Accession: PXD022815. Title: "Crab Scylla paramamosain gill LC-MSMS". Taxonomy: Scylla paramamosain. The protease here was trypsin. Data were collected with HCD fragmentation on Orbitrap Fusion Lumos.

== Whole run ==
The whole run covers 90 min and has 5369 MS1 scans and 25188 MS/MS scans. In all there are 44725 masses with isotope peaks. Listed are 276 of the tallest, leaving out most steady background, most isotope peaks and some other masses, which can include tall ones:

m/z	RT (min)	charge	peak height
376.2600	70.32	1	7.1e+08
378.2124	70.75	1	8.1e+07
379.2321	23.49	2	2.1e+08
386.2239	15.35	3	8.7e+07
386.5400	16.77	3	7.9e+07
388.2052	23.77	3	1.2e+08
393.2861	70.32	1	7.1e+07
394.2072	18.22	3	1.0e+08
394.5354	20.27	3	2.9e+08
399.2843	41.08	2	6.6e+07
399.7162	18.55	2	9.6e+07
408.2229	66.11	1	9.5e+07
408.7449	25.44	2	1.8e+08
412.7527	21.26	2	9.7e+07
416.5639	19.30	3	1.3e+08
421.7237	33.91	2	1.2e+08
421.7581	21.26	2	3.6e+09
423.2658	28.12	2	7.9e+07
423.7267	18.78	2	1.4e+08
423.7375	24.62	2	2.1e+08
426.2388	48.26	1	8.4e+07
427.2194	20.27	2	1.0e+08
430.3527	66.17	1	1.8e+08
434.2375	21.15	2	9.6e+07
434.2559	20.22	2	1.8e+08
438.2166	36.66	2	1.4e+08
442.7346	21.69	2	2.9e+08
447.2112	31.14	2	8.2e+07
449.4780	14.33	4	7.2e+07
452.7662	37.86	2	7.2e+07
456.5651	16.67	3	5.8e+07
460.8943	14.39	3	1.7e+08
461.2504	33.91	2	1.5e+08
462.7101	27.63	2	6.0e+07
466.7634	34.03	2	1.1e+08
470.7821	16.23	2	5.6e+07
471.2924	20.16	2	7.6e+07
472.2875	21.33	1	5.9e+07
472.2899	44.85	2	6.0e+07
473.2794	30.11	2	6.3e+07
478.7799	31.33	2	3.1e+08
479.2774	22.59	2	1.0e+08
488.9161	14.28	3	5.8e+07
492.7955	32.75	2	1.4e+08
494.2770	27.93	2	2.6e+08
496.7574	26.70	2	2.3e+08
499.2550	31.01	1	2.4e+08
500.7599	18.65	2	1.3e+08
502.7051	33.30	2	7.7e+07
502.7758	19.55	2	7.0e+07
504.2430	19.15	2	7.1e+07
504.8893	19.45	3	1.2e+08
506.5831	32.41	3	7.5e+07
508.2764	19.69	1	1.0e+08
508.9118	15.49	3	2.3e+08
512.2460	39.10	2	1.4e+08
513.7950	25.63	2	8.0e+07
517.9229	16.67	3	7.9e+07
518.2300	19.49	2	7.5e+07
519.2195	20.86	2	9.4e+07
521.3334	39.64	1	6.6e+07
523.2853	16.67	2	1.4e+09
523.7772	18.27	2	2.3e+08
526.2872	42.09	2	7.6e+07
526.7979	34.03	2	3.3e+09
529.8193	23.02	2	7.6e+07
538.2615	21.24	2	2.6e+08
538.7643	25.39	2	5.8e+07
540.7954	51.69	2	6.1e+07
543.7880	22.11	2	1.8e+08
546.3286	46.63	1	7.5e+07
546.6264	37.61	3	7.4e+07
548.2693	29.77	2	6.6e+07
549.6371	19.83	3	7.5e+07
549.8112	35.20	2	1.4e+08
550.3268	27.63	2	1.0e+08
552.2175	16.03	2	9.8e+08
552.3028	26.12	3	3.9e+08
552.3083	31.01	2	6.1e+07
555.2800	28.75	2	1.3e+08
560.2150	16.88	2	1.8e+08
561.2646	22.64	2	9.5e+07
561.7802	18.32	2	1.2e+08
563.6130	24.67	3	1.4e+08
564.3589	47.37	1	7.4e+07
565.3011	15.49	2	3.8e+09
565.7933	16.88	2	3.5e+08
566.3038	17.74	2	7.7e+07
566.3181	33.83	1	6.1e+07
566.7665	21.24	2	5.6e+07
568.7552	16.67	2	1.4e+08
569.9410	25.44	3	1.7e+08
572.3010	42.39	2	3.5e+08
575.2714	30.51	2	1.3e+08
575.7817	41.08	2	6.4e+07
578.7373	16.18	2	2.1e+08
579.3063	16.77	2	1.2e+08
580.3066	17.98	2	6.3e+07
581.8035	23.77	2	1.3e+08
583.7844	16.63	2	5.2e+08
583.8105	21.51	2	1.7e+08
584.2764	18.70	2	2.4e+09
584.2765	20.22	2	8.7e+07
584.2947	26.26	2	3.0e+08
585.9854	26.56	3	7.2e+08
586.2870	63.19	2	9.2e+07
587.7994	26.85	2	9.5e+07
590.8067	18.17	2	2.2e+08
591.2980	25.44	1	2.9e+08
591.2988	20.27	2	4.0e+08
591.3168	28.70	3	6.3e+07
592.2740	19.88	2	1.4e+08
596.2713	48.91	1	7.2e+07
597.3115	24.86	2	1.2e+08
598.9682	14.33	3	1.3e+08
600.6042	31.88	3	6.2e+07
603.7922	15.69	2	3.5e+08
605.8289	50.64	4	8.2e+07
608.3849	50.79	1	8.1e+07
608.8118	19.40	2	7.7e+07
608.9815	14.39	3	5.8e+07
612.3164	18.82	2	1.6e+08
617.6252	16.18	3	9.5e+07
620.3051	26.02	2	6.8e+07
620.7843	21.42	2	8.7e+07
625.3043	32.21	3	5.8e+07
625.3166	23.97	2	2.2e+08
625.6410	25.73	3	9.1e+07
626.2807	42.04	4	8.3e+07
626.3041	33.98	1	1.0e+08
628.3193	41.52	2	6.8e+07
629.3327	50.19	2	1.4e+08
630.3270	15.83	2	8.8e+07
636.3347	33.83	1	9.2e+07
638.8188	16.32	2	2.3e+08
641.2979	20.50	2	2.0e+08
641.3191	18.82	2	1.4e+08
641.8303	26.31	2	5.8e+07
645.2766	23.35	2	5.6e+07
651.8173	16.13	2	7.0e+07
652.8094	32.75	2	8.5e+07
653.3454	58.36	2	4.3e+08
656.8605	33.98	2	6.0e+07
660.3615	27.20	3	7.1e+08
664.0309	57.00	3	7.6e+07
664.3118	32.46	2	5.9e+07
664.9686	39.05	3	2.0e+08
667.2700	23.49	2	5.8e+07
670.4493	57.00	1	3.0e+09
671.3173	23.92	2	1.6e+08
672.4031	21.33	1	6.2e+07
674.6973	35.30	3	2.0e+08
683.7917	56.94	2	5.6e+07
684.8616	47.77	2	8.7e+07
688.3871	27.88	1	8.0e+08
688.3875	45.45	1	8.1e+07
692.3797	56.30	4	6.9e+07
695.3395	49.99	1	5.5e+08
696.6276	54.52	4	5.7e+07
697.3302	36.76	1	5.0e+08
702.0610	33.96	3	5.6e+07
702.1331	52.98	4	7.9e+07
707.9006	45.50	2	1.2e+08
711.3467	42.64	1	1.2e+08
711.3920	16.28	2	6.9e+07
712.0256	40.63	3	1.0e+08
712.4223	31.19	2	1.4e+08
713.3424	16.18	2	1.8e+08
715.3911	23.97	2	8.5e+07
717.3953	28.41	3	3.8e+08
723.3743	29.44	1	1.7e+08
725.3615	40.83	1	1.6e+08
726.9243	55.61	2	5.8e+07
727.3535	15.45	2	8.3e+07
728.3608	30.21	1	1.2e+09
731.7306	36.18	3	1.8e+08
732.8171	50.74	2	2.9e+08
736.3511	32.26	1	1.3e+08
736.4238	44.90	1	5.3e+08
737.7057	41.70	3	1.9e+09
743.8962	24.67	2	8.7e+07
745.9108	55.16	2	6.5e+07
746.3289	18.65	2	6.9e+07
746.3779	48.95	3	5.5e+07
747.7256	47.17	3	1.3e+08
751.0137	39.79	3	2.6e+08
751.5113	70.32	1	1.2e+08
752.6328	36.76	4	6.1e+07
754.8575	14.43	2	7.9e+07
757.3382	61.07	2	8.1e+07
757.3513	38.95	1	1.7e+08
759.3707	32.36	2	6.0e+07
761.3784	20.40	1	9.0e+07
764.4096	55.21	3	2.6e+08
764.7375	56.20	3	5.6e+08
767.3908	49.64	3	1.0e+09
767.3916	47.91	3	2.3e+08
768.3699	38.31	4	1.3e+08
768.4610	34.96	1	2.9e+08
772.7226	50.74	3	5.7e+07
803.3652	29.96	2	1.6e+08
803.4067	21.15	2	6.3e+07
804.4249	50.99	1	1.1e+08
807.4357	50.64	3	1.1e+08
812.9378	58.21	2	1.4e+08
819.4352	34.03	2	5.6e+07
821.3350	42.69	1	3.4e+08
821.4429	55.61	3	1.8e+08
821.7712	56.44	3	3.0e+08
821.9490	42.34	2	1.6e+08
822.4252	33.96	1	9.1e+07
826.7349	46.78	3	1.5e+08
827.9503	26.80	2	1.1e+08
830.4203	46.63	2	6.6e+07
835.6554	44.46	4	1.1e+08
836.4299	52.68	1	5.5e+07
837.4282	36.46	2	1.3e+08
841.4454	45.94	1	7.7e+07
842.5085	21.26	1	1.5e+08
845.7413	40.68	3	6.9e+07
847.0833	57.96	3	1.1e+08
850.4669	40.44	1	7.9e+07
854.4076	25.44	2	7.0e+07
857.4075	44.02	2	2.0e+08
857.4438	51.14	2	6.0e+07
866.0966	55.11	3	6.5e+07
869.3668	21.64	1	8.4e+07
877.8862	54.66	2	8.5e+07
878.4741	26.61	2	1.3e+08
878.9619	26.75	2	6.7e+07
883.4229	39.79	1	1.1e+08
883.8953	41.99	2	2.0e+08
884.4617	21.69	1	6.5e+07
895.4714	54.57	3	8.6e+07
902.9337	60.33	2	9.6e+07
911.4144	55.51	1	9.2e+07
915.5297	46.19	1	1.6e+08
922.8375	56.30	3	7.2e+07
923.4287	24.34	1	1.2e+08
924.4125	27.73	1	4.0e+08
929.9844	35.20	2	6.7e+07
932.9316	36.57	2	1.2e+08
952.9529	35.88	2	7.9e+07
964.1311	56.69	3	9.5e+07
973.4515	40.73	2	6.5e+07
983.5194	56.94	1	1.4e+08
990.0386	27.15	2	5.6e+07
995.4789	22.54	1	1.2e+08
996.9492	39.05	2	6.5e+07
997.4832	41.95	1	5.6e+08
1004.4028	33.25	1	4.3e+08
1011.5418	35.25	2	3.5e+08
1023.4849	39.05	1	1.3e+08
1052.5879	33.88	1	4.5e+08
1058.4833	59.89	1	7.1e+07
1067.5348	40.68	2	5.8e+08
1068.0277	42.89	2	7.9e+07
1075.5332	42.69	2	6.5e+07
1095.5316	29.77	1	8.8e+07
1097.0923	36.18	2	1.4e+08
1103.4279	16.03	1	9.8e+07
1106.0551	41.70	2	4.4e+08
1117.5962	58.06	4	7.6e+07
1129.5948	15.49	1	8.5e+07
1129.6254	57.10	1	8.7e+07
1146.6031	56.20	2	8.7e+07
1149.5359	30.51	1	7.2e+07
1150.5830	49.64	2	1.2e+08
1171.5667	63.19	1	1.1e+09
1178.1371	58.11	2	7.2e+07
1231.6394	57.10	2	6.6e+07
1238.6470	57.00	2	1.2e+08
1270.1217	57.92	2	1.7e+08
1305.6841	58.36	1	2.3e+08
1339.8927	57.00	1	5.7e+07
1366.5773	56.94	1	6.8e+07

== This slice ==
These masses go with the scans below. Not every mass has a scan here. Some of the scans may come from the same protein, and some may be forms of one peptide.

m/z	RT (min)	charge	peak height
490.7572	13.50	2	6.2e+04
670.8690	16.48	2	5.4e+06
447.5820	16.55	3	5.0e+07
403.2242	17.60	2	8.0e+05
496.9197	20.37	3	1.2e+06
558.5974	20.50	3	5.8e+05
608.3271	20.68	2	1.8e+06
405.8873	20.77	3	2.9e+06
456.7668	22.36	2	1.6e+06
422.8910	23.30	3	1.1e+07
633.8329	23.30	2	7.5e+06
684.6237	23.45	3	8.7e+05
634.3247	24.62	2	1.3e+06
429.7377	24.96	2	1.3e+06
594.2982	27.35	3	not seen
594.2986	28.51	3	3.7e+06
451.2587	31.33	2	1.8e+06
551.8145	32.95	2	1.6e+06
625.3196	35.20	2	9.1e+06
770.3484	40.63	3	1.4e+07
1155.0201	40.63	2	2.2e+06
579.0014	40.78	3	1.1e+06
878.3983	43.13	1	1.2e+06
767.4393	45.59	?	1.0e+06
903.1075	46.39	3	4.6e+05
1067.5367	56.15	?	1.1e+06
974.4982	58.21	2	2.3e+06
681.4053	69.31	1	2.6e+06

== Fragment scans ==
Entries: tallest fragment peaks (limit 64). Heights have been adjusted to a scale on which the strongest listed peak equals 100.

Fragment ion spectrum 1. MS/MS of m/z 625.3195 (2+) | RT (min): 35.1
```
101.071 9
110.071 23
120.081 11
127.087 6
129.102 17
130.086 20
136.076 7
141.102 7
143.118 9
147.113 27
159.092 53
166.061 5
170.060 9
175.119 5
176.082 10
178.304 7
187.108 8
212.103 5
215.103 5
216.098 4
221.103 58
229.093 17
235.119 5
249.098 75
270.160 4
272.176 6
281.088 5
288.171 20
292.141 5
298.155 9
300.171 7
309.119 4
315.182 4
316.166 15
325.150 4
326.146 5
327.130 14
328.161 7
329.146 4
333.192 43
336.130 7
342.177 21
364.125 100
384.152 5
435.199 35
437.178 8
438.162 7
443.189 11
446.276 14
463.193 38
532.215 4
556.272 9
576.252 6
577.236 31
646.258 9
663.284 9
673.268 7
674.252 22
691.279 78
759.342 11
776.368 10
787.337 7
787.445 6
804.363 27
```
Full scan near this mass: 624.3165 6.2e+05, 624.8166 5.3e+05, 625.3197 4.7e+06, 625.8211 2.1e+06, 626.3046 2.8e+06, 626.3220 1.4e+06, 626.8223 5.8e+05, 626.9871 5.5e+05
Peak annotations:
- 147.11: y_1 +K
- 333.19: y_2 +W
- 446.28: y_3 +L
- 787.45: y_6 +NNI
- 249.10: b_2 +[Gln->pyro-Glu]-QH
- 364.13: b_3 +D
- 463.19: b_4 +V
- 577.24: b_5 +N
- 691.28: b_6 +N
- 804.36: b_7 +I
- 129.10: y_1-H2O
- 130.09: y_1-NH3
- 315.18: y_2-H2O
- 316.17: y_2-NH3
- 673.27: b_6-H2O
- 674.25: b_6-NH3
- 787.34: b_7-NH3
- 221.10: a_2
- 336.13: a_3
- 435.20: a_4
- 663.28: a_6
- 776.37: a_7
- 187.11: internal DV-CO
- 215.10: internal DV
- 229.09: internal NN
- 272.18: internal LW-CO
- 300.17: internal LW
- 328.16: internal VNN
- 329.15: internal DVN
- 342.18: internal NNI
- 443.19: internal DVNN
- 101.07: imm. Q
- 110.07: imm. H
- 159.09: imm. W
Candidate: [Gln->pyro-Glu]-QHDVNNILWK
Confidence: very strong, 99%
From: a variant or close relative of Hemocyanin subunit 1 (A0A0U1ZVT9)

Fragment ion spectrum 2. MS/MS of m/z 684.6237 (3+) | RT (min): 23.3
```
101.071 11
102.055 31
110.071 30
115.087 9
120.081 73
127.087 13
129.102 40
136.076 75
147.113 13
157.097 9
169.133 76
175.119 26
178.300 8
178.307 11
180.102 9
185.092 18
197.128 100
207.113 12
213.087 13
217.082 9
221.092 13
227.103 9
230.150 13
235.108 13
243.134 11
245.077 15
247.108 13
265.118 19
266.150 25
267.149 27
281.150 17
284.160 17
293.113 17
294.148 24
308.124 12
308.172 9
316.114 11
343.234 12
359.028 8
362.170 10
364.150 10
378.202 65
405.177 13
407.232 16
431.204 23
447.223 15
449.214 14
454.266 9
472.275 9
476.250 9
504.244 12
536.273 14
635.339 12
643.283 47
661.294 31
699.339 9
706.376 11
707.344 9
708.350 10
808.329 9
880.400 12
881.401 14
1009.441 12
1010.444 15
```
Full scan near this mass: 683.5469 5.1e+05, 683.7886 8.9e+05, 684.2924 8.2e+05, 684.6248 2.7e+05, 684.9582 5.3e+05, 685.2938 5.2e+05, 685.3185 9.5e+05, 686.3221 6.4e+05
Peak annotations:
- 147.11: y_1 +K
- 294.15: y_2 +M[Oxidation]
- 407.23: y_3 +L
- 536.27: y_4 +E
- 699.34: y_5 +Y
- 293.11: b_2 +EY
- 449.21: b_3 +R
- 661.29: b_5 +PD
- 808.33: b_6 +M[Oxidation]
- 129.10: y_1-H2O
- 230.15: y_2-CH4SO
- 343.23: y_3-CH4SO
- 472.28: y_4-CH4SO
- 635.34: y_5-CH4SO
- 706.38: y_6-CH4SO
- 881.40: y_7-H2O
- 431.20: b_3-H2O
- 643.28: b_5-H2O
- 102.06: a_1
- 265.12: a_2
- 316.11: internal DEA
- 364.15: internal EAY
- 136.08: imm. Y
Candidate: EYRPDM[Oxidation]TEDEAYELM[Oxidation]K
Confidence: very strong, 99%
From: Proteasome subunit beta (O3P69_002124, A0AAW0V606)

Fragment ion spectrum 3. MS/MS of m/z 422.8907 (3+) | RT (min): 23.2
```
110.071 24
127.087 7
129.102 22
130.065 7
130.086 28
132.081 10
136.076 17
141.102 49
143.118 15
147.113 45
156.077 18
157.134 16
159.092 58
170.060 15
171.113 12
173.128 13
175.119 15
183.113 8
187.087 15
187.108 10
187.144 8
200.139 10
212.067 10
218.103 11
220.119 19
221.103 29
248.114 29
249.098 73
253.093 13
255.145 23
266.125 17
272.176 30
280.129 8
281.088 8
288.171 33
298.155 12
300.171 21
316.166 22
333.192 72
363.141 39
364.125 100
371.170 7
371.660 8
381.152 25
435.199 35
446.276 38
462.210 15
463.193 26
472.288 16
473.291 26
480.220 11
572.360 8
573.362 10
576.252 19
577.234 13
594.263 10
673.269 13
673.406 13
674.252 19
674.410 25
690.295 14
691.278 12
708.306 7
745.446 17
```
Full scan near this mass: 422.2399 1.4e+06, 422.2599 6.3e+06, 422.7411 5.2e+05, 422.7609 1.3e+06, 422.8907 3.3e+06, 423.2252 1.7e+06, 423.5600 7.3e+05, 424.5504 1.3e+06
Relative to scan 1, the neutral mass is about 17.03 Da heavier. Shared peaks include scan 1's y_1, y_2 and y_3. Shifted by that mass: scan 1's b_2 to 266.13, b_3 to 381.15, b_4 to 480.22, b_5 to 594.26, b_6 to 708.31.
Peak annotations:
- 147.11: y_1 +K
- 333.19: y_2 +W
- 446.28: y_3 +L
- 673.41: y_5 +NI
- 266.13: b_2 +QH
- 381.15: b_3 +D
- 480.22: b_4 +V
- 594.26: b_5 +N
- 708.31: b_6 +N
- 129.10: y_1-H2O
- 130.09: y_1-NH3
- 316.17: y_2-NH3
- 248.11: b_2-H2O
- 249.10: b_2-NH3
- 363.14: b_3-H2O
- 364.13: b_3-NH3
- 462.21: b_4-H2O
- 463.19: b_4-NH3
- 576.25: b_5-H2O
- 577.23: b_5-NH3
- 690.30: b_6-H2O
- 691.28: b_6-NH3
- 253.09: internal HD
- 272.18: internal LW-CO
- 300.17: internal LW
- 110.07: imm. H
- 159.09: imm. W
Candidate: QHDVNNILWK
Confidence: very strong, 99%
From: a variant or close relative of Hemocyanin subunit 1 (A0A0U1ZVT9)

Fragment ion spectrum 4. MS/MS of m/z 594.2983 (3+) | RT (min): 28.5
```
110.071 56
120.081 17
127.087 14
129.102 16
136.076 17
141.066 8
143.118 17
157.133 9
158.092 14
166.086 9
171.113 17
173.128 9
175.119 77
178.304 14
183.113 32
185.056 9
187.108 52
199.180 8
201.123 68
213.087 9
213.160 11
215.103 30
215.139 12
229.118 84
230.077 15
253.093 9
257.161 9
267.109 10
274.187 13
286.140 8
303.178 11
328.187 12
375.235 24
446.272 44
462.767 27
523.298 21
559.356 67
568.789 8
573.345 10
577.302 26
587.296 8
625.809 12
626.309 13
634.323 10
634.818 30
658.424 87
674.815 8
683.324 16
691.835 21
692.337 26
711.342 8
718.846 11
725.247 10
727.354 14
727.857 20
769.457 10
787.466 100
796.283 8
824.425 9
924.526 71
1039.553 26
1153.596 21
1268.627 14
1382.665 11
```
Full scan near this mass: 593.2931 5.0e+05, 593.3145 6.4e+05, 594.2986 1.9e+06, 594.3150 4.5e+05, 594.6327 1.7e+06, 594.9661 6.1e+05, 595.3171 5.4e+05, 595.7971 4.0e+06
Peak annotations:
- 175.12: y_1 +R
- 274.19: y_2 +V
- 375.24: y_3 +T
- 446.27: y_4 +A
- 559.36: y_5 +L
- 658.42: y_6 +V
- 787.47: y_7 +E
- 924.53: y_8 +H
- 462.77: y_8^2
- 1039.55: y_9 +D
- 1153.60: y_10 +N
- 577.30: y_10^2
- 1268.63: y_11 +N[Deamidated]
- 634.82: y_11^2
- 1382.67: y_12 +N
- 691.84: y_12^2
- 727.35: y_13^2 +A
- 229.12: b_2 +ID
- 328.19: b_3 +V
- 158.09: y_1-NH3
- 257.16: y_2-NH3
- 769.46: y_7-H2O
- 568.79: y_10-NH3^2
- 625.81: y_11-H2O^2
- 683.32: y_12-NH3^2
- 718.85: y_13-NH3^2
- 201.12: a_2
- 143.12: internal VA-CO
- 171.11: internal VA
- 187.11: internal DV-CO
- 213.16: internal VL
- 215.10: internal DV
- 230.08: internal NN[Deamidated]
- 253.09: internal DH
- 267.11: internal HE
- 286.14: internal DVA
- 110.07: imm. H
- 626.31: y_11-H2O^2 iso1
- 692.34: y_12^2 iso1
- 727.86: y_13^2 iso1
Candidate: IDVANN[Deamidated]NDHEVLATVR
Confidence: moderate, 80%
Lower-ranked matches: IDVAN[Deamidated]NNDHEVLATVR (very weak, 15%)
From: a variant or close relative of Hemocyanin subunit 1 (A0A0U1ZVT9)

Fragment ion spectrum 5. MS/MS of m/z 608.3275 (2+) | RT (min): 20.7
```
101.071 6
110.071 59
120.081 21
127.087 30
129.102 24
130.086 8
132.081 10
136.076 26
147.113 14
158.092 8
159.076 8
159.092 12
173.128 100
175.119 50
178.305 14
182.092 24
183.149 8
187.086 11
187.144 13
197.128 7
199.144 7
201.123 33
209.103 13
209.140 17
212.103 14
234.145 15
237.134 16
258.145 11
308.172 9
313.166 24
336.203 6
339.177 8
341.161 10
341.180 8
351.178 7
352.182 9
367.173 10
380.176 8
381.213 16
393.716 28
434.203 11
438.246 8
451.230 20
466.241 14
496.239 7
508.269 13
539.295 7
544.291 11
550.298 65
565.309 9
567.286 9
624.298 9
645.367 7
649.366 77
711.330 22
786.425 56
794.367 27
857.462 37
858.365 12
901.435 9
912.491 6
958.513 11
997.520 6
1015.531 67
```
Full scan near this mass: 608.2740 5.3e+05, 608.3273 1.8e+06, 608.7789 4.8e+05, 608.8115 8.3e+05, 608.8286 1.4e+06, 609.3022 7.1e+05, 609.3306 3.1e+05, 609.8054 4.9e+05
Peak annotations:
- 175.12: y_1 +R
- 451.23: y_3 +FE
- 550.30: y_4 +V
- 649.37: y_5 +V
- 786.43: y_6 +H
- 393.72: y_6^2
- 857.46: y_7 +A
- 958.51: y_8 +T
- 1015.53: y_9 +G
- 508.27: y_9^2
- 201.12: b_2 +SL
- 258.15: b_3 +G
- 567.29: b_6 +TAH
- 912.49: b_9 +VVF
- 158.09: y_1-NH3
- 434.20: y_3-NH3
- 997.52: y_9-H2O
- 341.18: b_4-H2O
- 173.13: a_2
- 539.30: a_6
- 159.08: internal GT
- 199.14: internal VV
- 209.10: internal AH
- 209.14: internal HV-CO
- 237.13: internal HV
- 308.17: internal AHV
- 336.20: internal HVV
- 367.17: internal GTAH
- 110.07: imm. H
- 120.08: imm. F
Candidate: SLGTAHVVFER
Confidence: very strong, 99%
From: RRM domain-containing protein (O3P69_005389, A0AAW0UC70)

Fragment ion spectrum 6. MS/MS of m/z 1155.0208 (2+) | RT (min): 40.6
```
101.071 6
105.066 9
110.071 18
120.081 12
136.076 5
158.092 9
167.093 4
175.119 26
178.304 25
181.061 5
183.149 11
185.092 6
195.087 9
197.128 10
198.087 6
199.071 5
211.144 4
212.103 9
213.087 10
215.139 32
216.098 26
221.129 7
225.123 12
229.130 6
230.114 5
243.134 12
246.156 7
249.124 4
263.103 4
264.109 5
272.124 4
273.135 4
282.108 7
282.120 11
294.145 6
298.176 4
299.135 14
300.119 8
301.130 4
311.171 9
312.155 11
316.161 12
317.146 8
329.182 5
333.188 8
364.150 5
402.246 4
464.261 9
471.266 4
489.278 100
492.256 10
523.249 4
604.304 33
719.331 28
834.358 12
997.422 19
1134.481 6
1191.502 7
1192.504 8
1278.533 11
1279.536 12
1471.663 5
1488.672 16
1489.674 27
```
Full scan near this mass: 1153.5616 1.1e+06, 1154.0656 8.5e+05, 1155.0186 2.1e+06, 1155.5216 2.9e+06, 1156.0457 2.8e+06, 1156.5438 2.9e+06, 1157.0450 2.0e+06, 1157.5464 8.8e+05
Peak annotations:
- 175.12: y_1 +R
- 246.16: y_2 +A
- 333.19: y_3 +S
- 489.28: y_5 +GV
- 604.30: y_6 +D
- 719.33: y_7 +D
- 834.36: y_8 +D
- 997.42: y_9 +Y
- 1134.48: y_10 +H
- 1191.50: y_11 +G
- 1278.53: y_12 +S
- 1488.67: y_14 +PL
- 243.13: b_2 +EL
- 158.09: y_1-NH3
- 229.13: y_2-NH3
- 316.16: y_3-NH3
- 471.27: y_5-H2O
- 225.12: b_2-H2O
- 312.16: b_3-H2O
- 215.14: a_2
- 167.09: internal GH-CO
- 183.15: internal PL-CO
- 185.09: internal DP-CO
- 195.09: internal GH
- 198.09: internal SQ-H2O
- 211.14: internal PL
- 212.10: internal QT-H2O
- 213.09: internal DP
- 216.10: internal SQ
- 221.13: internal TF-CO
- 230.11: internal QT
- 249.12: internal TF
- 263.10: internal FD
- 264.11: internal SGH-H2O
- 272.12: internal DGV
- 273.14: internal HY-CO
- 282.12: internal SGH
- 298.18: internal PLS
- 299.14: internal SQT-H2O
- 301.13: internal HY
- 311.17: internal LSQ-H2O
- 317.15: internal SQT
- 329.18: internal LSQ
- 364.15: internal TFD
- 492.26: internal PLSGH
- 101.07: imm. Q
- 110.07: imm. H
- 120.08: imm. F
- 136.08: imm. Y
- 1192.50: y_11 iso1
- 1279.54: y_12 iso1
- 1489.67: y_14 iso1
Candidate: ELSQTFDPLSGHYDDDGVSAR
Confidence: very strong, 99%
From: a variant or close relative of Hemocyanin subunit 1 (A0A0U1ZVT9)

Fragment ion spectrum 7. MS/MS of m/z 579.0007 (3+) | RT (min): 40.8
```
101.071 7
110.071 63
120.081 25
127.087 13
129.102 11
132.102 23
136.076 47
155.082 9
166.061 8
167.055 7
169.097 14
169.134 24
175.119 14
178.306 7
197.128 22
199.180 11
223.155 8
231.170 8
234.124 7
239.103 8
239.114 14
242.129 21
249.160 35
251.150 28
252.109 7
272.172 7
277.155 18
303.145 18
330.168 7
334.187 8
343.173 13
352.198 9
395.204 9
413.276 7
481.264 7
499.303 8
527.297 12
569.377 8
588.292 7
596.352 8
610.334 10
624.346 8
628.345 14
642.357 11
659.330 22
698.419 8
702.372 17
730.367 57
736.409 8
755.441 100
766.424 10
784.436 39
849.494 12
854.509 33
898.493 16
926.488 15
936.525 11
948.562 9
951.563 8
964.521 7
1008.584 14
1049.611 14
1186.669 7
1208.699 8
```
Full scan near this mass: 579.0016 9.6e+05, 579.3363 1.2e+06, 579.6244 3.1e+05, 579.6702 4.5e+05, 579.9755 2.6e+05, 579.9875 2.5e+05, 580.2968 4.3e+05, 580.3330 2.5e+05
Peak annotations:
- 132.10: y_1 +L
- 413.28: y_4 +PAL
- 569.38: y_5 +R
- 698.42: y_6 +E
- 755.44: y_7 +G
- 854.51: y_8 +V
- 951.56: y_9 +P
- 1008.58: y_10 +G
- 1208.70: y_12 +TV
- 277.16: b_2 +YI
- 527.30: b_4 +IH
- 628.35: b_5 +T
- 784.44: b_7 +VG
- 610.33: b_5-H2O
- 766.42: b_7-H2O
- 249.16: a_2
- 499.30: a_4
- 127.09: internal GP-CO
- 155.08: internal GP
- 169.10: internal PA
- 169.13: internal PV-CO
- 197.13: internal PV
- 223.16: internal IH-CO
- 239.11: internal HT
- 251.15: internal IH
- 334.19: internal IHT-H2O
- 343.17: internal GER
- 352.20: internal IHT
- 395.20: internal HTVG
- 110.07: imm. H
- 136.08: imm. Y
Candidate: YIIHTVGPVGERPALL
Confidence: very strong, 99%
From: Macro domain-containing protein (O3P69_019703, A0AAW0SY06)

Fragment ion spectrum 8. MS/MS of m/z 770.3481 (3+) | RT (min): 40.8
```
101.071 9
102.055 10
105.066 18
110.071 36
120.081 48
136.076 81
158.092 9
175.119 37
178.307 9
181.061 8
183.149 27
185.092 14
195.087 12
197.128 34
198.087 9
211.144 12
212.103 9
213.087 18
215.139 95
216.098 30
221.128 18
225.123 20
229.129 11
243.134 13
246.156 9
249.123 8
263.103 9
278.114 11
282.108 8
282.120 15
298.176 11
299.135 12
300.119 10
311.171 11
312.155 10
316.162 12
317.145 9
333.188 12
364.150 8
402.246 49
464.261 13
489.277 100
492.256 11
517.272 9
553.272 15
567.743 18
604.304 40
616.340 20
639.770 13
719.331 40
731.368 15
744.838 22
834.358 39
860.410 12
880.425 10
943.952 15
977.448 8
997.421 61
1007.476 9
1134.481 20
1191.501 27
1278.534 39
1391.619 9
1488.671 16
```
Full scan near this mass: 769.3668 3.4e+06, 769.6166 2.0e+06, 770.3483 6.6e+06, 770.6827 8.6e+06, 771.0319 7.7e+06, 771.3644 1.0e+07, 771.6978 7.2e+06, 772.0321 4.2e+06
The same neutral mass as scan 6, at another charge and at about the same time. The peaks in common include scan 6's y_6, y_7, y_8, y_9, y_10, y_11, y_12 and y_14.
Peak annotations:
- 175.12: y_1 +R
- 246.16: y_2 +A
- 333.19: y_3 +S
- 489.28: y_5 +GV
- 604.30: y_6 +D
- 719.33: y_7 +D
- 834.36: y_8 +D
- 997.42: y_9 +Y
- 1134.48: y_10 +H
- 567.74: y_10^2
- 1191.50: y_11 +G
- 1278.53: y_12 +S
- 639.77: y_12^2
- 1391.62: y_13 +L
- 1488.67: y_14 +P
- 744.84: y_14^2
- 243.13: b_2 +EL
- 158.09: y_1-NH3
- 229.13: y_2-NH3
- 316.16: y_3-NH3
- 225.12: b_2-H2O
- 312.16: b_3-H2O
- 102.06: a_1
- 215.14: a_2
- 183.15: internal PL-CO
- 185.09: internal DP-CO
- 195.09: internal GH
- 198.09: internal SQ-H2O
- 211.14: internal PL
- 213.09: internal DP
- 216.10: internal SQ
- 221.13: internal TF-CO
- 249.12: internal TF
- 263.10: internal FD
- 282.12: internal SGH
- 298.18: internal PLS
- 299.14: internal SQT-H2O
- 317.15: internal SQT
- 364.15: internal TFD
- 492.26: internal PLSGH
- 101.07: imm. Q
- 110.07: imm. H
- 120.08: imm. F
- 136.08: imm. Y
Candidate: ELSQTFDPLSGHYDDDGVSAR
Confidence: very strong, 99%
From: a variant or close relative of Hemocyanin subunit 1 (A0A0U1ZVT9)

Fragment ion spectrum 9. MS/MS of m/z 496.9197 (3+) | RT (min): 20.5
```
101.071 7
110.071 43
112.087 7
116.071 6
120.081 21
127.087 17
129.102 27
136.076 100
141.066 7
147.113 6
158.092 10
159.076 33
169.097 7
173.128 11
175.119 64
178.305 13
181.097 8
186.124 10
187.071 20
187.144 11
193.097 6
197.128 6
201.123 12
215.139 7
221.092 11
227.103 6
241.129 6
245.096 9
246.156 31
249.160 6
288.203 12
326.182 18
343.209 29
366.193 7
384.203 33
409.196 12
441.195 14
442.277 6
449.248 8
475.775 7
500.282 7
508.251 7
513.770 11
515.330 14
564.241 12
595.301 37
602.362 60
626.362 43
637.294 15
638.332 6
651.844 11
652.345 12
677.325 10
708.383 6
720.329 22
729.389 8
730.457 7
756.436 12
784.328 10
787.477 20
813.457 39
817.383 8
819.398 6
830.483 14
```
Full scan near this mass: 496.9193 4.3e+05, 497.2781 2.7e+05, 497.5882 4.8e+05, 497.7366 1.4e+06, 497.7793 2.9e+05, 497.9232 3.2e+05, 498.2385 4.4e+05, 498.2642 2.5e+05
Peak annotations:
- 175.12: y_1 +R
- 246.16: y_2 +A
- 343.21: y_3 +P
- 442.28: y_4 +V
- 626.36: y_6 +PS
- 449.25: y_8^2 +RD
- 513.77: y_9^2 +E
- 595.30: y_10^2 +Y
- 651.84: y_11^2 +L
- 187.07: b_2 +DA
- 158.09: y_1-NH3
- 326.18: y_3-NH3
- 159.08: a_2
- 564.24: internal YERD
- 112.09: imm. R-NH3
- 136.08: imm. Y
- 652.35: y_11^2 iso1
Candidate: DALYERDPSVPAR
Confidence: very strong, 99%
From: Cleavage and polyadenylation specificity factor subunit 5 (O3P69_003389, A0AAW0UGI0)

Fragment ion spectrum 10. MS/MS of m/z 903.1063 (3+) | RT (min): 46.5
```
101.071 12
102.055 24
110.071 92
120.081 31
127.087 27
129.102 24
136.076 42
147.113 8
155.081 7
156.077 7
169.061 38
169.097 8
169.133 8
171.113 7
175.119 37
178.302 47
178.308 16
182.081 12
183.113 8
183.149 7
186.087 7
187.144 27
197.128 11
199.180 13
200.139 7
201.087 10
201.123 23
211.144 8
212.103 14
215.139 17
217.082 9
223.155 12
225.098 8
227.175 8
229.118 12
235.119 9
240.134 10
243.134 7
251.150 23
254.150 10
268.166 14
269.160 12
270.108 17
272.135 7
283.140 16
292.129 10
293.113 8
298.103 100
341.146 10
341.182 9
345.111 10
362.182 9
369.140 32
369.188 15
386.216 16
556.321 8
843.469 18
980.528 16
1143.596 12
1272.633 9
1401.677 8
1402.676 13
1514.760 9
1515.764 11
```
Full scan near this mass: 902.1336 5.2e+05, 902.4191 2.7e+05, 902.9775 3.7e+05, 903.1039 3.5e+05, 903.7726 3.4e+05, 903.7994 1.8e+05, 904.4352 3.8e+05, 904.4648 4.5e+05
Peak annotations:
- 175.12: y_1 +R
- 386.22: y_3 +PN
- 556.32: y_5 +GL
- 843.47: y_8 +SSL
- 980.53: y_9 +H
- 1143.60: y_10 +Y
- 1272.63: y_11 +E
- 1401.68: y_12 +E
- 1514.76: y_13 +L
- 169.06: b_2 +AN[Ammonia-loss]
- 298.10: b_3 +E
- 369.14: b_4 +A
- 272.14: y_2-NH3
- 369.19: y_3-NH3
- 270.11: a_3
- 341.15: a_4
- 171.11: internal LG
- 183.11: internal SL-H2O
- 183.15: internal LP-CO
- 187.14: internal LT-CO
- 197.13: internal LT-H2O
- 201.09: internal EA
- 201.12: internal SL
- 211.14: internal LP
- 212.10: internal PN
- 215.14: internal LT
- 217.08: internal SE
- 223.16: internal LH-CO
- 225.10: internal HS
- 243.13: internal EL
- 251.15: internal LH
- 268.17: internal GLP
- 293.11: internal EY
- 102.06: imm. E
- 110.07: imm. H
- 136.08: imm. Y
- 1402.68: y_12 iso1
- 1515.76: y_13 iso1
Candidate: AN[Ammonia-loss]EALTSGSELHLEEYHSSLGLPNR
Confidence: moderate, 70%
From: a variant or close relative of Hemocyanin subunit 1 (A0A0U1ZVT9), if the peptide is right

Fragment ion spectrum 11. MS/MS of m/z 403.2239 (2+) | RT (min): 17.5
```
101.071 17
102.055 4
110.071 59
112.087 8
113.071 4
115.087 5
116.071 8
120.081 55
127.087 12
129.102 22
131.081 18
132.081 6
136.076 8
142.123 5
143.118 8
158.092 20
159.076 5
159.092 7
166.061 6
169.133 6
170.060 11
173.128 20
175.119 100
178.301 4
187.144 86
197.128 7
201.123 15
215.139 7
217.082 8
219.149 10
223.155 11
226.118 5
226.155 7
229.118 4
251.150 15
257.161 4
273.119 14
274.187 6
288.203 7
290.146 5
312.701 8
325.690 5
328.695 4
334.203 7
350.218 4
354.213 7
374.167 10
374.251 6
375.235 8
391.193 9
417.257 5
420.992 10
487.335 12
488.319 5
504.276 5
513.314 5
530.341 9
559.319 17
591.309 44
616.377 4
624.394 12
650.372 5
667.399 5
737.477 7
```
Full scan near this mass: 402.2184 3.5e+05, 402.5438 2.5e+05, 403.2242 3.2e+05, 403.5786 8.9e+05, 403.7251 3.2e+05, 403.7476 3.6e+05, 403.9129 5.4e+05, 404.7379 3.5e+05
Peak annotations:
- 175.12: y_1 +R
- 290.15: y_2 +D
- 391.19: y_3 +T
- 504.28: y_4 +I
- 591.31: y_5 +S
- 215.14: b_2 +TL
- 158.09: y_1-NH3
- 273.12: y_2-NH3
- 374.17: y_3-NH3
- 197.13: b_2-H2O
- 187.14: a_2
- 112.09: imm. R-NH3
Candidate: TLSITDR
Confidence: very strong, 99%
From: Proteasome subunit beta (O3P69_002124, A0AAW0V606)

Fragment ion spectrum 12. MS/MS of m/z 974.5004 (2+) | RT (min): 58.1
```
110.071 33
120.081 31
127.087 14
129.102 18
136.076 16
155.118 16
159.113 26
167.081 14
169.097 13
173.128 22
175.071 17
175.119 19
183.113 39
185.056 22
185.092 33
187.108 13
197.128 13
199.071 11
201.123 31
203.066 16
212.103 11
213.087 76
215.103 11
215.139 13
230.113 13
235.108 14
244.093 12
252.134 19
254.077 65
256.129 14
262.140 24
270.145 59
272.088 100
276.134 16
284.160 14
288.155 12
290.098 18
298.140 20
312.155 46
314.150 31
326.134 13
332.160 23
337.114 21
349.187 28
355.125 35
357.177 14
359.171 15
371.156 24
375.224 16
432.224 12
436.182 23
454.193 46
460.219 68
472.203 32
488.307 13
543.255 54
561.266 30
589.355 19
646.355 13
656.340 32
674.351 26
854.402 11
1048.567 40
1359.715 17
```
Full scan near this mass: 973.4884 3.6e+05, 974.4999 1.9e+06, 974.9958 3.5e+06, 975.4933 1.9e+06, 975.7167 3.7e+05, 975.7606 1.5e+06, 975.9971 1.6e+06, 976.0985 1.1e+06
Peak annotations:
- 262.14: y_2 +DK
- 375.22: y_3 +I
- 488.31: y_4 +L
- 589.36: y_5 +T
- 1048.57: y_9
- 1359.72: y_12 +PDV
- 203.07: b_2 +DS
- 290.10: b_3 +S
- 129.10: y_1-H2O
- 185.06: b_2-H2O
- 272.09: b_3-H2O
- 371.16: b_4-H2O
- 472.20: b_5-H2O
- 175.07: a_2
- 270.15: internal SVT-H2O
- 284.16: internal VPS
- 288.16: internal SVT
- 312.16: internal VPD
- 314.15: internal PSF-H2O
- 332.16: internal PSF
- 460.22: internal PSFQ
- 561.27: internal PSFQT
- 674.35: internal PSFQTL
- 120.08: imm. F
Candidate: DSSVTVPDVPSFQTLIDK
Confidence: strong, 90%
From: a variant or close relative of Hemocyanin subunit 1 (A0A0U1ZVT9)

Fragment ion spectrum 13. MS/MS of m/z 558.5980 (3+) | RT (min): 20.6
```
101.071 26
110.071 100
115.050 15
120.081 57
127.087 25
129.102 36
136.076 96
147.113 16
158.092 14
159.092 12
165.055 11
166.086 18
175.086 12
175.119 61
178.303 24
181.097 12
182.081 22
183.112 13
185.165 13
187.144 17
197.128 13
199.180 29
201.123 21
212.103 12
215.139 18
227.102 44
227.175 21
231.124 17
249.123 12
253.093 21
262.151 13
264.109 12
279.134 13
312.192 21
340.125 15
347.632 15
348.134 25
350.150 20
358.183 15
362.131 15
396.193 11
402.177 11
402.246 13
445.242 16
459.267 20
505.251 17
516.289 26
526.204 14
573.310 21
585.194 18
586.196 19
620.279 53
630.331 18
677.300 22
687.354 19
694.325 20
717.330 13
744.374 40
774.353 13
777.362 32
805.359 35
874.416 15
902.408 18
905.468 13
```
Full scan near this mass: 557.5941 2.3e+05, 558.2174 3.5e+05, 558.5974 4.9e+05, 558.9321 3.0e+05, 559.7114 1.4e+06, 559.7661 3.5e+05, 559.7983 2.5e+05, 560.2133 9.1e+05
Peak annotations:
- 175.12: y_1 +R
- 402.25: y_4 +GGL
- 459.27: y_5 +G
- 516.29: y_6 +G
- 573.31: y_7 +G
- 630.33: y_8 +G
- 687.35: y_9 +G
- 744.37: y_10 +G
- 526.20: b_4
- 158.09: y_1-NH3
- 340.13: internal SHD
- 101.07: imm. Q
- 110.07: imm. H
- 136.08: imm. Y
- 159.09: imm. W
Candidate: WSHDLYQGGGGGGGGLR
Confidence: very strong, 99%
From: RRM domain-containing protein (O3P69_005389, A0AAW0UC70)

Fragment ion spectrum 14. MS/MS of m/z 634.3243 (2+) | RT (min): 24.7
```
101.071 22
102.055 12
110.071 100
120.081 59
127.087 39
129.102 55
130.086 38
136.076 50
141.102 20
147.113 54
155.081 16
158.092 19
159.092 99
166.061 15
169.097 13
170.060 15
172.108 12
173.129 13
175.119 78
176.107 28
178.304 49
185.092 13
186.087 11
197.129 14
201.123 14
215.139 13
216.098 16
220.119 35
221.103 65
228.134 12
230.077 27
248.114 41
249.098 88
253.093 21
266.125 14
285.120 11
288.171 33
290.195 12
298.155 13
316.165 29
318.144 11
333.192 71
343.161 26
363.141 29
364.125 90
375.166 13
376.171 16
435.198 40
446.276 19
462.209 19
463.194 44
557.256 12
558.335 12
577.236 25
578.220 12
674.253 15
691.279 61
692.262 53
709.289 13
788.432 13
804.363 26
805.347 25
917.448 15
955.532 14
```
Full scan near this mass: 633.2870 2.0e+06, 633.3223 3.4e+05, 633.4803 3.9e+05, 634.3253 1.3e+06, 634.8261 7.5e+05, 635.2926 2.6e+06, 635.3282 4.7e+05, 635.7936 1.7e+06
Compared with scan 3, this peptide measures about 0.98 Da heavier. Shared peaks include that scan's b_2, y_1, y_2 and y_3. Moved by the same mass: that scan's b_6 to 709.29.
Peak annotations:
- 147.11: y_1 +K
- 333.19: y_2 +W
- 446.28: y_3 +L
- 788.43: y_6 +N[Deamidated]NI
- 266.13: b_2 +QH
- 709.29: b_6
- 129.10: y_1-H2O
- 130.09: y_1-NH3
- 316.17: y_2-NH3
- 248.11: b_2-H2O
- 249.10: b_2-NH3
- 363.14: b_3-H2O
- 364.13: b_3-NH3
- 462.21: b_4-H2O
- 463.19: b_4-NH3
- 577.24: b_5-H2O
- 578.22: b_5-NH3
- 691.28: b_6-H2O
- 692.26: b_6-NH3
- 804.36: b_7-H2O
- 805.35: b_7-NH3
- 917.45: b_8-H2O
- 101.07: a_1
- 228.13: internal NI
- 230.08: internal N[Deamidated]N
- 253.09: internal HD
- 343.16: internal N[Deamidated]NI
- 110.07: imm. H
- 159.09: imm. W
Candidate: QHDVN[Deamidated]NILWK
Confidence: moderate, 70%
Lower-ranked matches: QHDVNN[Deamidated]ILWK (very weak, 30%)
From: a variant or close relative of Hemocyanin subunit 1 (A0A0U1ZVT9)

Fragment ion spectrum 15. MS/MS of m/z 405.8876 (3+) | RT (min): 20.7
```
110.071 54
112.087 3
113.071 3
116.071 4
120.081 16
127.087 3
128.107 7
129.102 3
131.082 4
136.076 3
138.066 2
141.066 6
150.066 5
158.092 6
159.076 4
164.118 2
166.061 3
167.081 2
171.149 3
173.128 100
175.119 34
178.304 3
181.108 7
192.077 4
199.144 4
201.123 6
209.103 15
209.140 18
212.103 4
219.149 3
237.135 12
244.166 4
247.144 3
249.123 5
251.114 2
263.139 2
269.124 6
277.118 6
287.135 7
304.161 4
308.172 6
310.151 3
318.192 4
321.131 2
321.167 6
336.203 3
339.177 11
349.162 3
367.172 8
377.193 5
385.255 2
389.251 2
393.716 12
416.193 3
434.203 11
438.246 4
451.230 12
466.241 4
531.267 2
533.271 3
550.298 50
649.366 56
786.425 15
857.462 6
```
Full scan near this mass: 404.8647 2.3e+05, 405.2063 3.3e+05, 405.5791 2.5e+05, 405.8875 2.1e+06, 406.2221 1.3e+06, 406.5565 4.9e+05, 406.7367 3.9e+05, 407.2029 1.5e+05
Same neutral mass as scan 5, at another charge and at about the same time. The peaks in common include that scan's b_2, y_1, y_3, y_4, y_5, y_6, y_6^2 and y_7.
Peak annotations:
- 175.12: y_1 +R
- 304.16: y_2 +E
- 451.23: y_3 +F
- 550.30: y_4 +V
- 649.37: y_5 +V
- 786.43: y_6 +H
- 393.72: y_6^2
- 857.46: y_7 +A
- 201.12: b_2 +SL
- 158.09: y_1-NH3
- 287.14: y_2-NH3
- 434.20: y_3-NH3
- 533.27: y_4-NH3
- 173.13: a_2
- 131.08: internal GT-CO
- 141.07: internal GT-H2O
- 159.08: internal GT
- 171.15: internal VV-CO
- 181.11: internal AH-CO
- 199.14: internal VV
- 209.10: internal AH
- 209.14: internal HV-CO
- 219.15: internal VF-CO
- 237.14: internal HV
- 247.14: internal VF
- 249.12: internal FE-CO
- 277.12: internal FE
- 308.17: internal AHV
- 310.15: internal TAH
- 336.20: internal HVV
- 367.17: internal GTAH
- 110.07: imm. H
- 112.09: imm. R-NH3
- 120.08: imm. F
Candidate: SLGTAHVVFER
Confidence: very strong, 99%
From: RRM domain-containing protein (O3P69_005389, A0AAW0UC70)

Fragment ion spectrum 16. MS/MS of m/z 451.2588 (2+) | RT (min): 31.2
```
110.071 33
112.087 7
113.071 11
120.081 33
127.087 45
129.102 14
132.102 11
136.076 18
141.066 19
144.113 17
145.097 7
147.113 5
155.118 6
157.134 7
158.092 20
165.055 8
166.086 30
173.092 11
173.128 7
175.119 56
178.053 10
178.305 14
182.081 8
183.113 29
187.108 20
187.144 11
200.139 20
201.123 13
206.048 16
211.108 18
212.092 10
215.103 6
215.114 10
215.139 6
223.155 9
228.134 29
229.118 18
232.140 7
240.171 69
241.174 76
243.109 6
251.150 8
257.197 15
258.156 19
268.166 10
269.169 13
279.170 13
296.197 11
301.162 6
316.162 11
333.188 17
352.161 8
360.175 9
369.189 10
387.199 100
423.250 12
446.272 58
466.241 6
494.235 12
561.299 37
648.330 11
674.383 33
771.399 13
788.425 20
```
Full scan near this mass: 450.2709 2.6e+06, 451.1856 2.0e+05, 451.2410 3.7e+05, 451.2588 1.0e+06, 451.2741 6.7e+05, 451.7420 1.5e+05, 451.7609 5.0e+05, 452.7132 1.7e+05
Peak annotations:
- 175.12: y_1 +R
- 232.14: y_2 +G
- 333.19: y_3 +T
- 446.27: y_4 +L
- 561.30: y_5 +D
- 674.38: y_6 +L
- 788.43: y_7 +N
- 228.13: b_2 +LN
- 158.09: y_1-NH3
- 215.11: y_2-NH3
- 316.16: y_3-NH3
- 771.40: y_7-NH3
- 211.11: b_2-NH3
- 200.14: a_2
- 112.09: imm. R-NH3
Candidate: LNLDLTGR
Confidence: very strong, 99%
From: Macro domain-containing protein (O3P69_019703, A0AAW0SY06)

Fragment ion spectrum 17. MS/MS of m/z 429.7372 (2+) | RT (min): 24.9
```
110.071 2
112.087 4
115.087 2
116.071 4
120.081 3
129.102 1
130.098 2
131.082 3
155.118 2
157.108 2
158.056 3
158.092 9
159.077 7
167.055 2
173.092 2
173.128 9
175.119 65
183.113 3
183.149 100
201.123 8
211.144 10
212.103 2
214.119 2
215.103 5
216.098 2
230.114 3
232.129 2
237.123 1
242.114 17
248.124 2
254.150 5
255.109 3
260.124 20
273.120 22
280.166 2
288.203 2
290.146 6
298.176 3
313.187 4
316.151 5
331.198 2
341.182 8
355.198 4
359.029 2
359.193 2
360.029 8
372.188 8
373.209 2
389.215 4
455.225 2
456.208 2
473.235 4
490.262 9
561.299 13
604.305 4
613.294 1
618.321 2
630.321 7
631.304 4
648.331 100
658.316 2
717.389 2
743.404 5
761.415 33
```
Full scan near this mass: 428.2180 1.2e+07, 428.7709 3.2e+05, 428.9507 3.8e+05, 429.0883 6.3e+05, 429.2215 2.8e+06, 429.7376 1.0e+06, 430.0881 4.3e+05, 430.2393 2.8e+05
Peak annotations:
- 175.12: y_1 +R
- 290.15: y_2 +D
- 389.22: y_3 +V
- 490.26: y_4 +T
- 561.30: y_5 +A
- 648.33: y_6 +S
- 761.42: y_7 +I
- 211.14: b_2 +PI
- 298.18: b_3 +S
- 157.11: y_1-H2O
- 158.09: y_1-NH3
- 273.12: y_2-NH3
- 372.19: y_3-NH3
- 473.24: y_4-NH3
- 237.12: y_4-NH3^2
- 630.32: y_6-H2O
- 631.30: y_6-NH3
- 743.40: y_7-H2O
- 280.17: b_3-H2O
- 183.15: a_2
- 131.08: internal SA-CO
- 159.08: internal SA
- 173.09: internal AT
- 173.13: internal IS-CO
- 183.11: internal IS-H2O
- 201.12: internal IS
- 215.10: internal VD
- 242.11: internal SAT-H2O
- 260.12: internal SAT
- 316.15: internal TVD
- 359.19: internal SATV
- 373.21: internal ISAT
- 112.09: imm. R-NH3
Candidate: PISATVDR
Confidence: very strong, 99%
From: a variant or close relative of Hemocyanin subunit 1 (A0A0U1ZVT9)

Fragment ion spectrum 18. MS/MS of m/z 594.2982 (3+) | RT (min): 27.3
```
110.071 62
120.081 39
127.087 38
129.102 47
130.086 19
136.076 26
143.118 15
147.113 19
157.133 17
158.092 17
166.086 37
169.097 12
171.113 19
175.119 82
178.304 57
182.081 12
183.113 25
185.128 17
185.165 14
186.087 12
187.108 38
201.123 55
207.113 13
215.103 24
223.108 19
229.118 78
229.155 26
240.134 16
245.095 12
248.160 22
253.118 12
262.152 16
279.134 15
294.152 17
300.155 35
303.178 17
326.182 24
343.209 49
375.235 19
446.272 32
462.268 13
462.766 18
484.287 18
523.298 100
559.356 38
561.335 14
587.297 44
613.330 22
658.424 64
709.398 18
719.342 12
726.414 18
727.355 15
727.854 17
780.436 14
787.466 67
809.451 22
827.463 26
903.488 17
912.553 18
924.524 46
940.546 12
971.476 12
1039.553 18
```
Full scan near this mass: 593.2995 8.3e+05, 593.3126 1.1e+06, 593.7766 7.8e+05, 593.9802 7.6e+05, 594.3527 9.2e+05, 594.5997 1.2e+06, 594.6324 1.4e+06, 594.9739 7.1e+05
Peak annotations:
- 175.12: y_1 +R
- 375.24: y_3 +TV
- 446.27: y_4 +A
- 559.36: y_5 +L
- 658.42: y_6 +V
- 787.47: y_7 +E
- 924.52: y_8 +H
- 462.77: y_8^2
- 1039.55: y_9 +D
- 727.36: y_13^2
- 229.12: b_2 +ID
- 158.09: y_1-NH3
- 201.12: a_2
- 110.07: imm. H
- 727.85: y_13^2 iso1
Candidate: IDVAN[Deamidated]NNDHEVLATVR
Confidence: weak, 45%
Lower-ranked matches: IDVANN[Deamidated]NDHEVLATVR (very weak, 25%); IDVANNN[Deamidated]DHEVLATVR (very weak, 25%)
From: a variant or close relative of Hemocyanin subunit 1 (A0A0U1ZVT9)

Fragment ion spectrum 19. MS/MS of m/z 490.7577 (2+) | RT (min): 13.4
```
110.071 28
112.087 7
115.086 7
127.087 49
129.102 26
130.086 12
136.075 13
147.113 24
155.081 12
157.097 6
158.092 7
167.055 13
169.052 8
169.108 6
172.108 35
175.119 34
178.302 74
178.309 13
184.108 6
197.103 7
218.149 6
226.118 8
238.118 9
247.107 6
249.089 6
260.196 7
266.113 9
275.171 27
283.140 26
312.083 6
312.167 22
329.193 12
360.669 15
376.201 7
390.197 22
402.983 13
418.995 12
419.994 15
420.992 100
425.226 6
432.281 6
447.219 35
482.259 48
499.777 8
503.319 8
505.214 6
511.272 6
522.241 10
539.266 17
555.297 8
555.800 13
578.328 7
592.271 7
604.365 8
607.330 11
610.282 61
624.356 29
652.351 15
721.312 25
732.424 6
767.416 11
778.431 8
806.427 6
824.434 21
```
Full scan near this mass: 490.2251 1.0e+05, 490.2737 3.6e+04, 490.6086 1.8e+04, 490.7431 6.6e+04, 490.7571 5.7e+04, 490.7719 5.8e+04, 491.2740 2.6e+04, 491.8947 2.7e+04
Peak annotations:
- 147.11: y_1 +K
- 260.20: y_2 +I
- 432.28: y_4 +AT
- 503.32: y_5 +A
- 604.37: y_6 +T
- 732.42: y_7 +Q
- 249.09: b_2 +M[Oxidation]T
- 721.31: b_7
- 129.10: y_1-H2O
- 130.09: y_1-NH3
Candidate: M[Oxidation]TQTAATIK
Confidence: strong, 90%
From: a variant or close relative of Hemocyanin subunit 1 (A0A0U1ZVT9)
Apparently also in the isolation window: RGPNNLPGR, 2+, precursor 490.77. Ions: y_1 175.12, y_3 329.19, b_4 425.23, b_5 539.27, b_6 652.35, y_7 767.42, b_8 806.43, y_8 824.43

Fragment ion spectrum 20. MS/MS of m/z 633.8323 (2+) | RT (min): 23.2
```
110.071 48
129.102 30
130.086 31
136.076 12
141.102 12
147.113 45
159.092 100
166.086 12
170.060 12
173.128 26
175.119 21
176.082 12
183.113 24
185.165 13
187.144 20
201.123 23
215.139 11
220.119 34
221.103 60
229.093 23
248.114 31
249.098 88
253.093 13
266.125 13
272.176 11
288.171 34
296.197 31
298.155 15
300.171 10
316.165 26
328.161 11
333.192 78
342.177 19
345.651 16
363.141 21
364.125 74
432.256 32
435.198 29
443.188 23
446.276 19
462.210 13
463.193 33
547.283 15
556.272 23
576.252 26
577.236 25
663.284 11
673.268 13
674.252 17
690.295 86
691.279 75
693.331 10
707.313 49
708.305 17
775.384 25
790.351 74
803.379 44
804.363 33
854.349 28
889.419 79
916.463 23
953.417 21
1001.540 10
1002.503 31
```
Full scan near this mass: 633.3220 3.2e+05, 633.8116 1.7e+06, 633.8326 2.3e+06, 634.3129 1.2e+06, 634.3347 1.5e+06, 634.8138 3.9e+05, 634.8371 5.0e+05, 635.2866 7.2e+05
Same neutral mass as scan 3, at another charge and at about the same time. The peaks in common include that scan's b_2, b_6, y_1, y_2 and y_3.
Peak annotations:
- 147.11: y_1 +K
- 333.19: y_2 +W
- 446.28: y_3 +L
- 1001.54: y_8
- 266.13: b_2 +QH
- 708.31: b_6
- 129.10: y_1-H2O
- 130.09: y_1-NH3
- 316.17: y_2-NH3
- 248.11: b_2-H2O
- 249.10: b_2-NH3
- 363.14: b_3-H2O
- 364.13: b_3-NH3
- 462.21: b_4-H2O
- 463.19: b_4-NH3
- 576.25: b_5-H2O
- 577.24: b_5-NH3
- 690.30: b_6-H2O
- 691.28: b_6-NH3
- 345.65: b_6-H2O^2
- 803.38: b_7-H2O
- 804.36: b_7-NH3
- 916.46: b_8-H2O
- 229.09: internal NN
- 253.09: internal HD
- 272.18: internal LW-CO
- 300.17: internal LW
- 328.16: internal VNN
- 342.18: internal NNI
- 443.19: internal DVNN
- 110.07: imm. H
- 159.09: imm. W
Candidate: QHDVNNILWK
Confidence: very strong, 99%
From: a variant or close relative of Hemocyanin subunit 1 (A0A0U1ZVT9)

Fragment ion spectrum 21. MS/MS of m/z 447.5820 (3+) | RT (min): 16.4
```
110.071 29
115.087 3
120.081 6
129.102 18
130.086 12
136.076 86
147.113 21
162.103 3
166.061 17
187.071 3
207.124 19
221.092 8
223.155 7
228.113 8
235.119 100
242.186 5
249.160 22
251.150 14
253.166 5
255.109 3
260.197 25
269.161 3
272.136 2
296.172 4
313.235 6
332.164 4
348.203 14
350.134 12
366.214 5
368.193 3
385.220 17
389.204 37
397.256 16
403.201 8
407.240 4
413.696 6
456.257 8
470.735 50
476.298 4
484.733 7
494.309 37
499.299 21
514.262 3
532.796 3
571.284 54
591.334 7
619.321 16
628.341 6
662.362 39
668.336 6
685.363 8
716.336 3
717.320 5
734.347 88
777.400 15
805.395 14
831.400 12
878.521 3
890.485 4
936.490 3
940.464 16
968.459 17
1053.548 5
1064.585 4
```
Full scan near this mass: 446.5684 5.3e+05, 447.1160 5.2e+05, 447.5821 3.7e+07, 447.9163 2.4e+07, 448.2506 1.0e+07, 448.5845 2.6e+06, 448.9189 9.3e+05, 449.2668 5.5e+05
Peak annotations:
- 147.11: y_1 +K
- 260.20: y_2 +L
- 397.26: y_3 +H
- 494.31: y_4 +P
- 878.52: y_7 +IRD
- 1064.59: y_9 +GE
- 532.80: y_9^2
- 129.10: y_1-H2O
- 130.09: y_1-NH3
- 242.19: y_2-H2O
- 476.30: y_4-H2O
- 249.16: a_2
- 348.20: internal PHL
- 350.13: internal YGE
- 385.22: internal IRD
- 456.26: internal GEIR
- 514.26: internal EIRD
- 110.07: imm. H
- 136.08: imm. Y
Candidate: IYGEIRDPHLK
Confidence: very strong, 99%
From: a variant or close relative of Hemocyanin subunit 1 (A0A0U1ZVT9)

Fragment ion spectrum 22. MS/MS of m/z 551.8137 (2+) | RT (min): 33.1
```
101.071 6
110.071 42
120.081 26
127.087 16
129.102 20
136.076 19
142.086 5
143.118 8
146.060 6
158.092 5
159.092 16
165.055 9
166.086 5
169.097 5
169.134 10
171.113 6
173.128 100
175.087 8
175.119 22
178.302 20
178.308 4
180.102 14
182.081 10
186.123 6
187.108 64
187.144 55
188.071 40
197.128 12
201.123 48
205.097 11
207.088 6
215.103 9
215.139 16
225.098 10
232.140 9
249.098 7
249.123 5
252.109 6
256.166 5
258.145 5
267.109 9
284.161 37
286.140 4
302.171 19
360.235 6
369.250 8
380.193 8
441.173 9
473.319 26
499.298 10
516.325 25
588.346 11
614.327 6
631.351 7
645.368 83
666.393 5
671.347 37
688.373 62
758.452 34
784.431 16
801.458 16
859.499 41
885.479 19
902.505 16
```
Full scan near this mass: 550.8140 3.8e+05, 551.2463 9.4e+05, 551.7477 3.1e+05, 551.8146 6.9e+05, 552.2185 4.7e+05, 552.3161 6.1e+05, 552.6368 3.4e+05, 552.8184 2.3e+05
Peak annotations:
- 175.12: y_1 +R
- 232.14: y_2 +G
- 516.33: y_4 +LK[Carbamyl]
- 631.35: y_5 +D
- 688.37: y_6 +G
- 801.46: y_7 +I
- 902.51: y_8 +T
- 201.12: b_2 +SL
- 302.17: b_3 +T
- 158.09: y_1-NH3
- 499.30: y_4-NH3
- 614.33: y_5-NH3
- 671.35: y_6-NH3
- 784.43: y_7-NH3
- 885.48: y_8-NH3
- 284.16: b_3-H2O
- 173.13: a_2
- 286.14: internal IGD
Candidate: SLTIGDLK[Carbamyl]GR
Confidence: moderate, 70%
From: CAP-Gly domain-containing protein (O3P69_019206, A0AAW0SWA1), if the peptide is right

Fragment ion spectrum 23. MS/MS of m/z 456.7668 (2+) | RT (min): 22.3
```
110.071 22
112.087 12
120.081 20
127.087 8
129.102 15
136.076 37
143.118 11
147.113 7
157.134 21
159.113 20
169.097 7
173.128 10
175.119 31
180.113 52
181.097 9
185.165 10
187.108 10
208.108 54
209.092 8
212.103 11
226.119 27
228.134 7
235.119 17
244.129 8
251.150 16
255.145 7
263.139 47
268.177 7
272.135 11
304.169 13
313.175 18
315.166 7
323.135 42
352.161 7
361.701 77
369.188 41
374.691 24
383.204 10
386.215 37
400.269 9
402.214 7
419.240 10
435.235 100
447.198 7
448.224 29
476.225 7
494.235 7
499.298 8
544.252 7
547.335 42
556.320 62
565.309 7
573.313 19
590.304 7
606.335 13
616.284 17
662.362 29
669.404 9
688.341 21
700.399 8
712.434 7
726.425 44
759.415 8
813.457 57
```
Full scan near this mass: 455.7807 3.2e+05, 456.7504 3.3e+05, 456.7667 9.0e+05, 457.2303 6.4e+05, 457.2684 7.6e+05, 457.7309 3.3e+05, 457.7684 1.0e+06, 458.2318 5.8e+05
Peak annotations:
- 175.12: y_1 +R
- 386.22: y_3 +PN
- 499.30: y_4 +L
- 556.32: y_5 +G
- 669.40: y_6 +L
- 726.43: y_7 +G
- 813.46: y_8 +S
- 187.11: b_2 +VS
- 244.13: b_3 +G
- 272.14: y_2-NH3
- 369.19: y_3-NH3
- 169.10: b_2-H2O
- 226.12: b_3-H2O
- 159.11: a_2
- 228.13: internal GLG
- 315.17: internal SGLG
- 112.09: imm. R-NH3
Candidate: VSGLGLPNR
Confidence: very strong, 99%
From: a variant or close relative of Hemocyanin subunit 1 (A0A0U1ZVT9)

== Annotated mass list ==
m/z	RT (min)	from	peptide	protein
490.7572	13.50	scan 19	M[Oxidation]TQTAATIK	a variant or close relative of Hemocyanin subunit 1 (A0A0U1ZVT9)
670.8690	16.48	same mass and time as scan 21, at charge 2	IYGEIRDPHLK	a variant or close relative of Hemocyanin subunit 1 (A0A0U1ZVT9)
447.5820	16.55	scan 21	IYGEIRDPHLK	a variant or close relative of Hemocyanin subunit 1 (A0A0U1ZVT9)
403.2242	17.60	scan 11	TLSITDR	Proteasome subunit beta (A0AAW0V606)
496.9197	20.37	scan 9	DALYERDPSVPAR	Cleavage and polyadenylation specificity factor subunit 5 (A0AAW0UGI0)
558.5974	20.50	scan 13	WSHDLYQGGGGGGGGLR	RRM domain-containing protein (A0AAW0UC70)
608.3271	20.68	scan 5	SLGTAHVVFER	RRM domain-containing protein (A0AAW0UC70)
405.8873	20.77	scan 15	SLGTAHVVFER	RRM domain-containing protein (A0AAW0UC70)
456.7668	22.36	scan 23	VSGLGLPNR	a variant or close relative of Hemocyanin subunit 1 (A0A0U1ZVT9)
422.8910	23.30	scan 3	QHDVNNILWK	a variant or close relative of Hemocyanin subunit 1 (A0A0U1ZVT9)
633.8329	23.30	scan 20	QHDVNNILWK	a variant or close relative of Hemocyanin subunit 1 (A0A0U1ZVT9)
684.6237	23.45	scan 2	EYRPDM[Oxidation]TEDEAYELM[Oxidation]K	Proteasome subunit beta (A0AAW0V606)
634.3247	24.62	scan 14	QHDVN[Deamidated]NILWK (site uncertain)	a variant or close relative of Hemocyanin subunit 1 (A0A0U1ZVT9)
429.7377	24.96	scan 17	PISATVDR	a variant or close relative of Hemocyanin subunit 1 (A0A0U1ZVT9)
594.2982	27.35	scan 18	IDVAN[Deamidated]NNDHEVLATVR (site uncertain)	a variant or close relative of Hemocyanin subunit 1 (A0A0U1ZVT9)
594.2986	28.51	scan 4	IDVANN[Deamidated]NDHEVLATVR (site uncertain)	a variant or close relative of Hemocyanin subunit 1 (A0A0U1ZVT9)
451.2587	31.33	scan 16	LNLDLTGR	Macro domain-containing protein (A0AAW0SY06)
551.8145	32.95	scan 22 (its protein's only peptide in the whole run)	SLTIGDLK[Carbamyl]GR (uncertain)	CAP-Gly domain-containing protein (A0AAW0SWA1), if the peptide is right (rests on one peptide)
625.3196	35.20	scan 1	[Gln->pyro-Glu]-QHDVNNILWK	a variant or close relative of Hemocyanin subunit 1 (A0A0U1ZVT9)
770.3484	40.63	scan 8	ELSQTFDPLSGHYDDDGVSAR	a variant or close relative of Hemocyanin subunit 1 (A0A0U1ZVT9)
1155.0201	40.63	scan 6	ELSQTFDPLSGHYDDDGVSAR	a variant or close relative of Hemocyanin subunit 1 (A0A0U1ZVT9)
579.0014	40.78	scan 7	YIIHTVGPVGERPALL	Macro domain-containing protein (A0AAW0SY06)
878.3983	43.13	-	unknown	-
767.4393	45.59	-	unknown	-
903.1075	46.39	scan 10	AN[Ammonia-loss]EALTSGSELHLEEYHSSLGLPNR (uncertain)	a variant or close relative of Hemocyanin subunit 1 (A0A0U1ZVT9), if the peptide is right
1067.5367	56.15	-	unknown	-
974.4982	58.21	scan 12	DSSVTVPDVPSFQTLIDK	a variant or close relative of Hemocyanin subunit 1 (A0A0U1ZVT9)
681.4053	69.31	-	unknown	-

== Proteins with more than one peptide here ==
- Scans 1, 3, 4, 6, 8, 12, 14, 17, 18, 19, 20, 21 and 23: 8 peptides of Hemocyanin subunit 1 (A0A0U1ZVT9) or of its close relatives. Scan 10 may belong here too.
- Scans 2 and 11: 2 peptides of Proteasome subunit beta (O3P69_002124, A0AAW0V606). These scans cover residues 190-212 of its 252 residues.
- Scans 5, 13 and 15: 2 peptides of RRM domain-containing protein (O3P69_005389, A0AAW0UC70). These scans cover residues 83-99 and 144-154 of its 260 residues.
- Scans 7 and 16: 2 peptides of Macro domain-containing protein (O3P69_019703, A0AAW0SY06). These scans cover residues 66-73 and 198-213 of its 279 residues.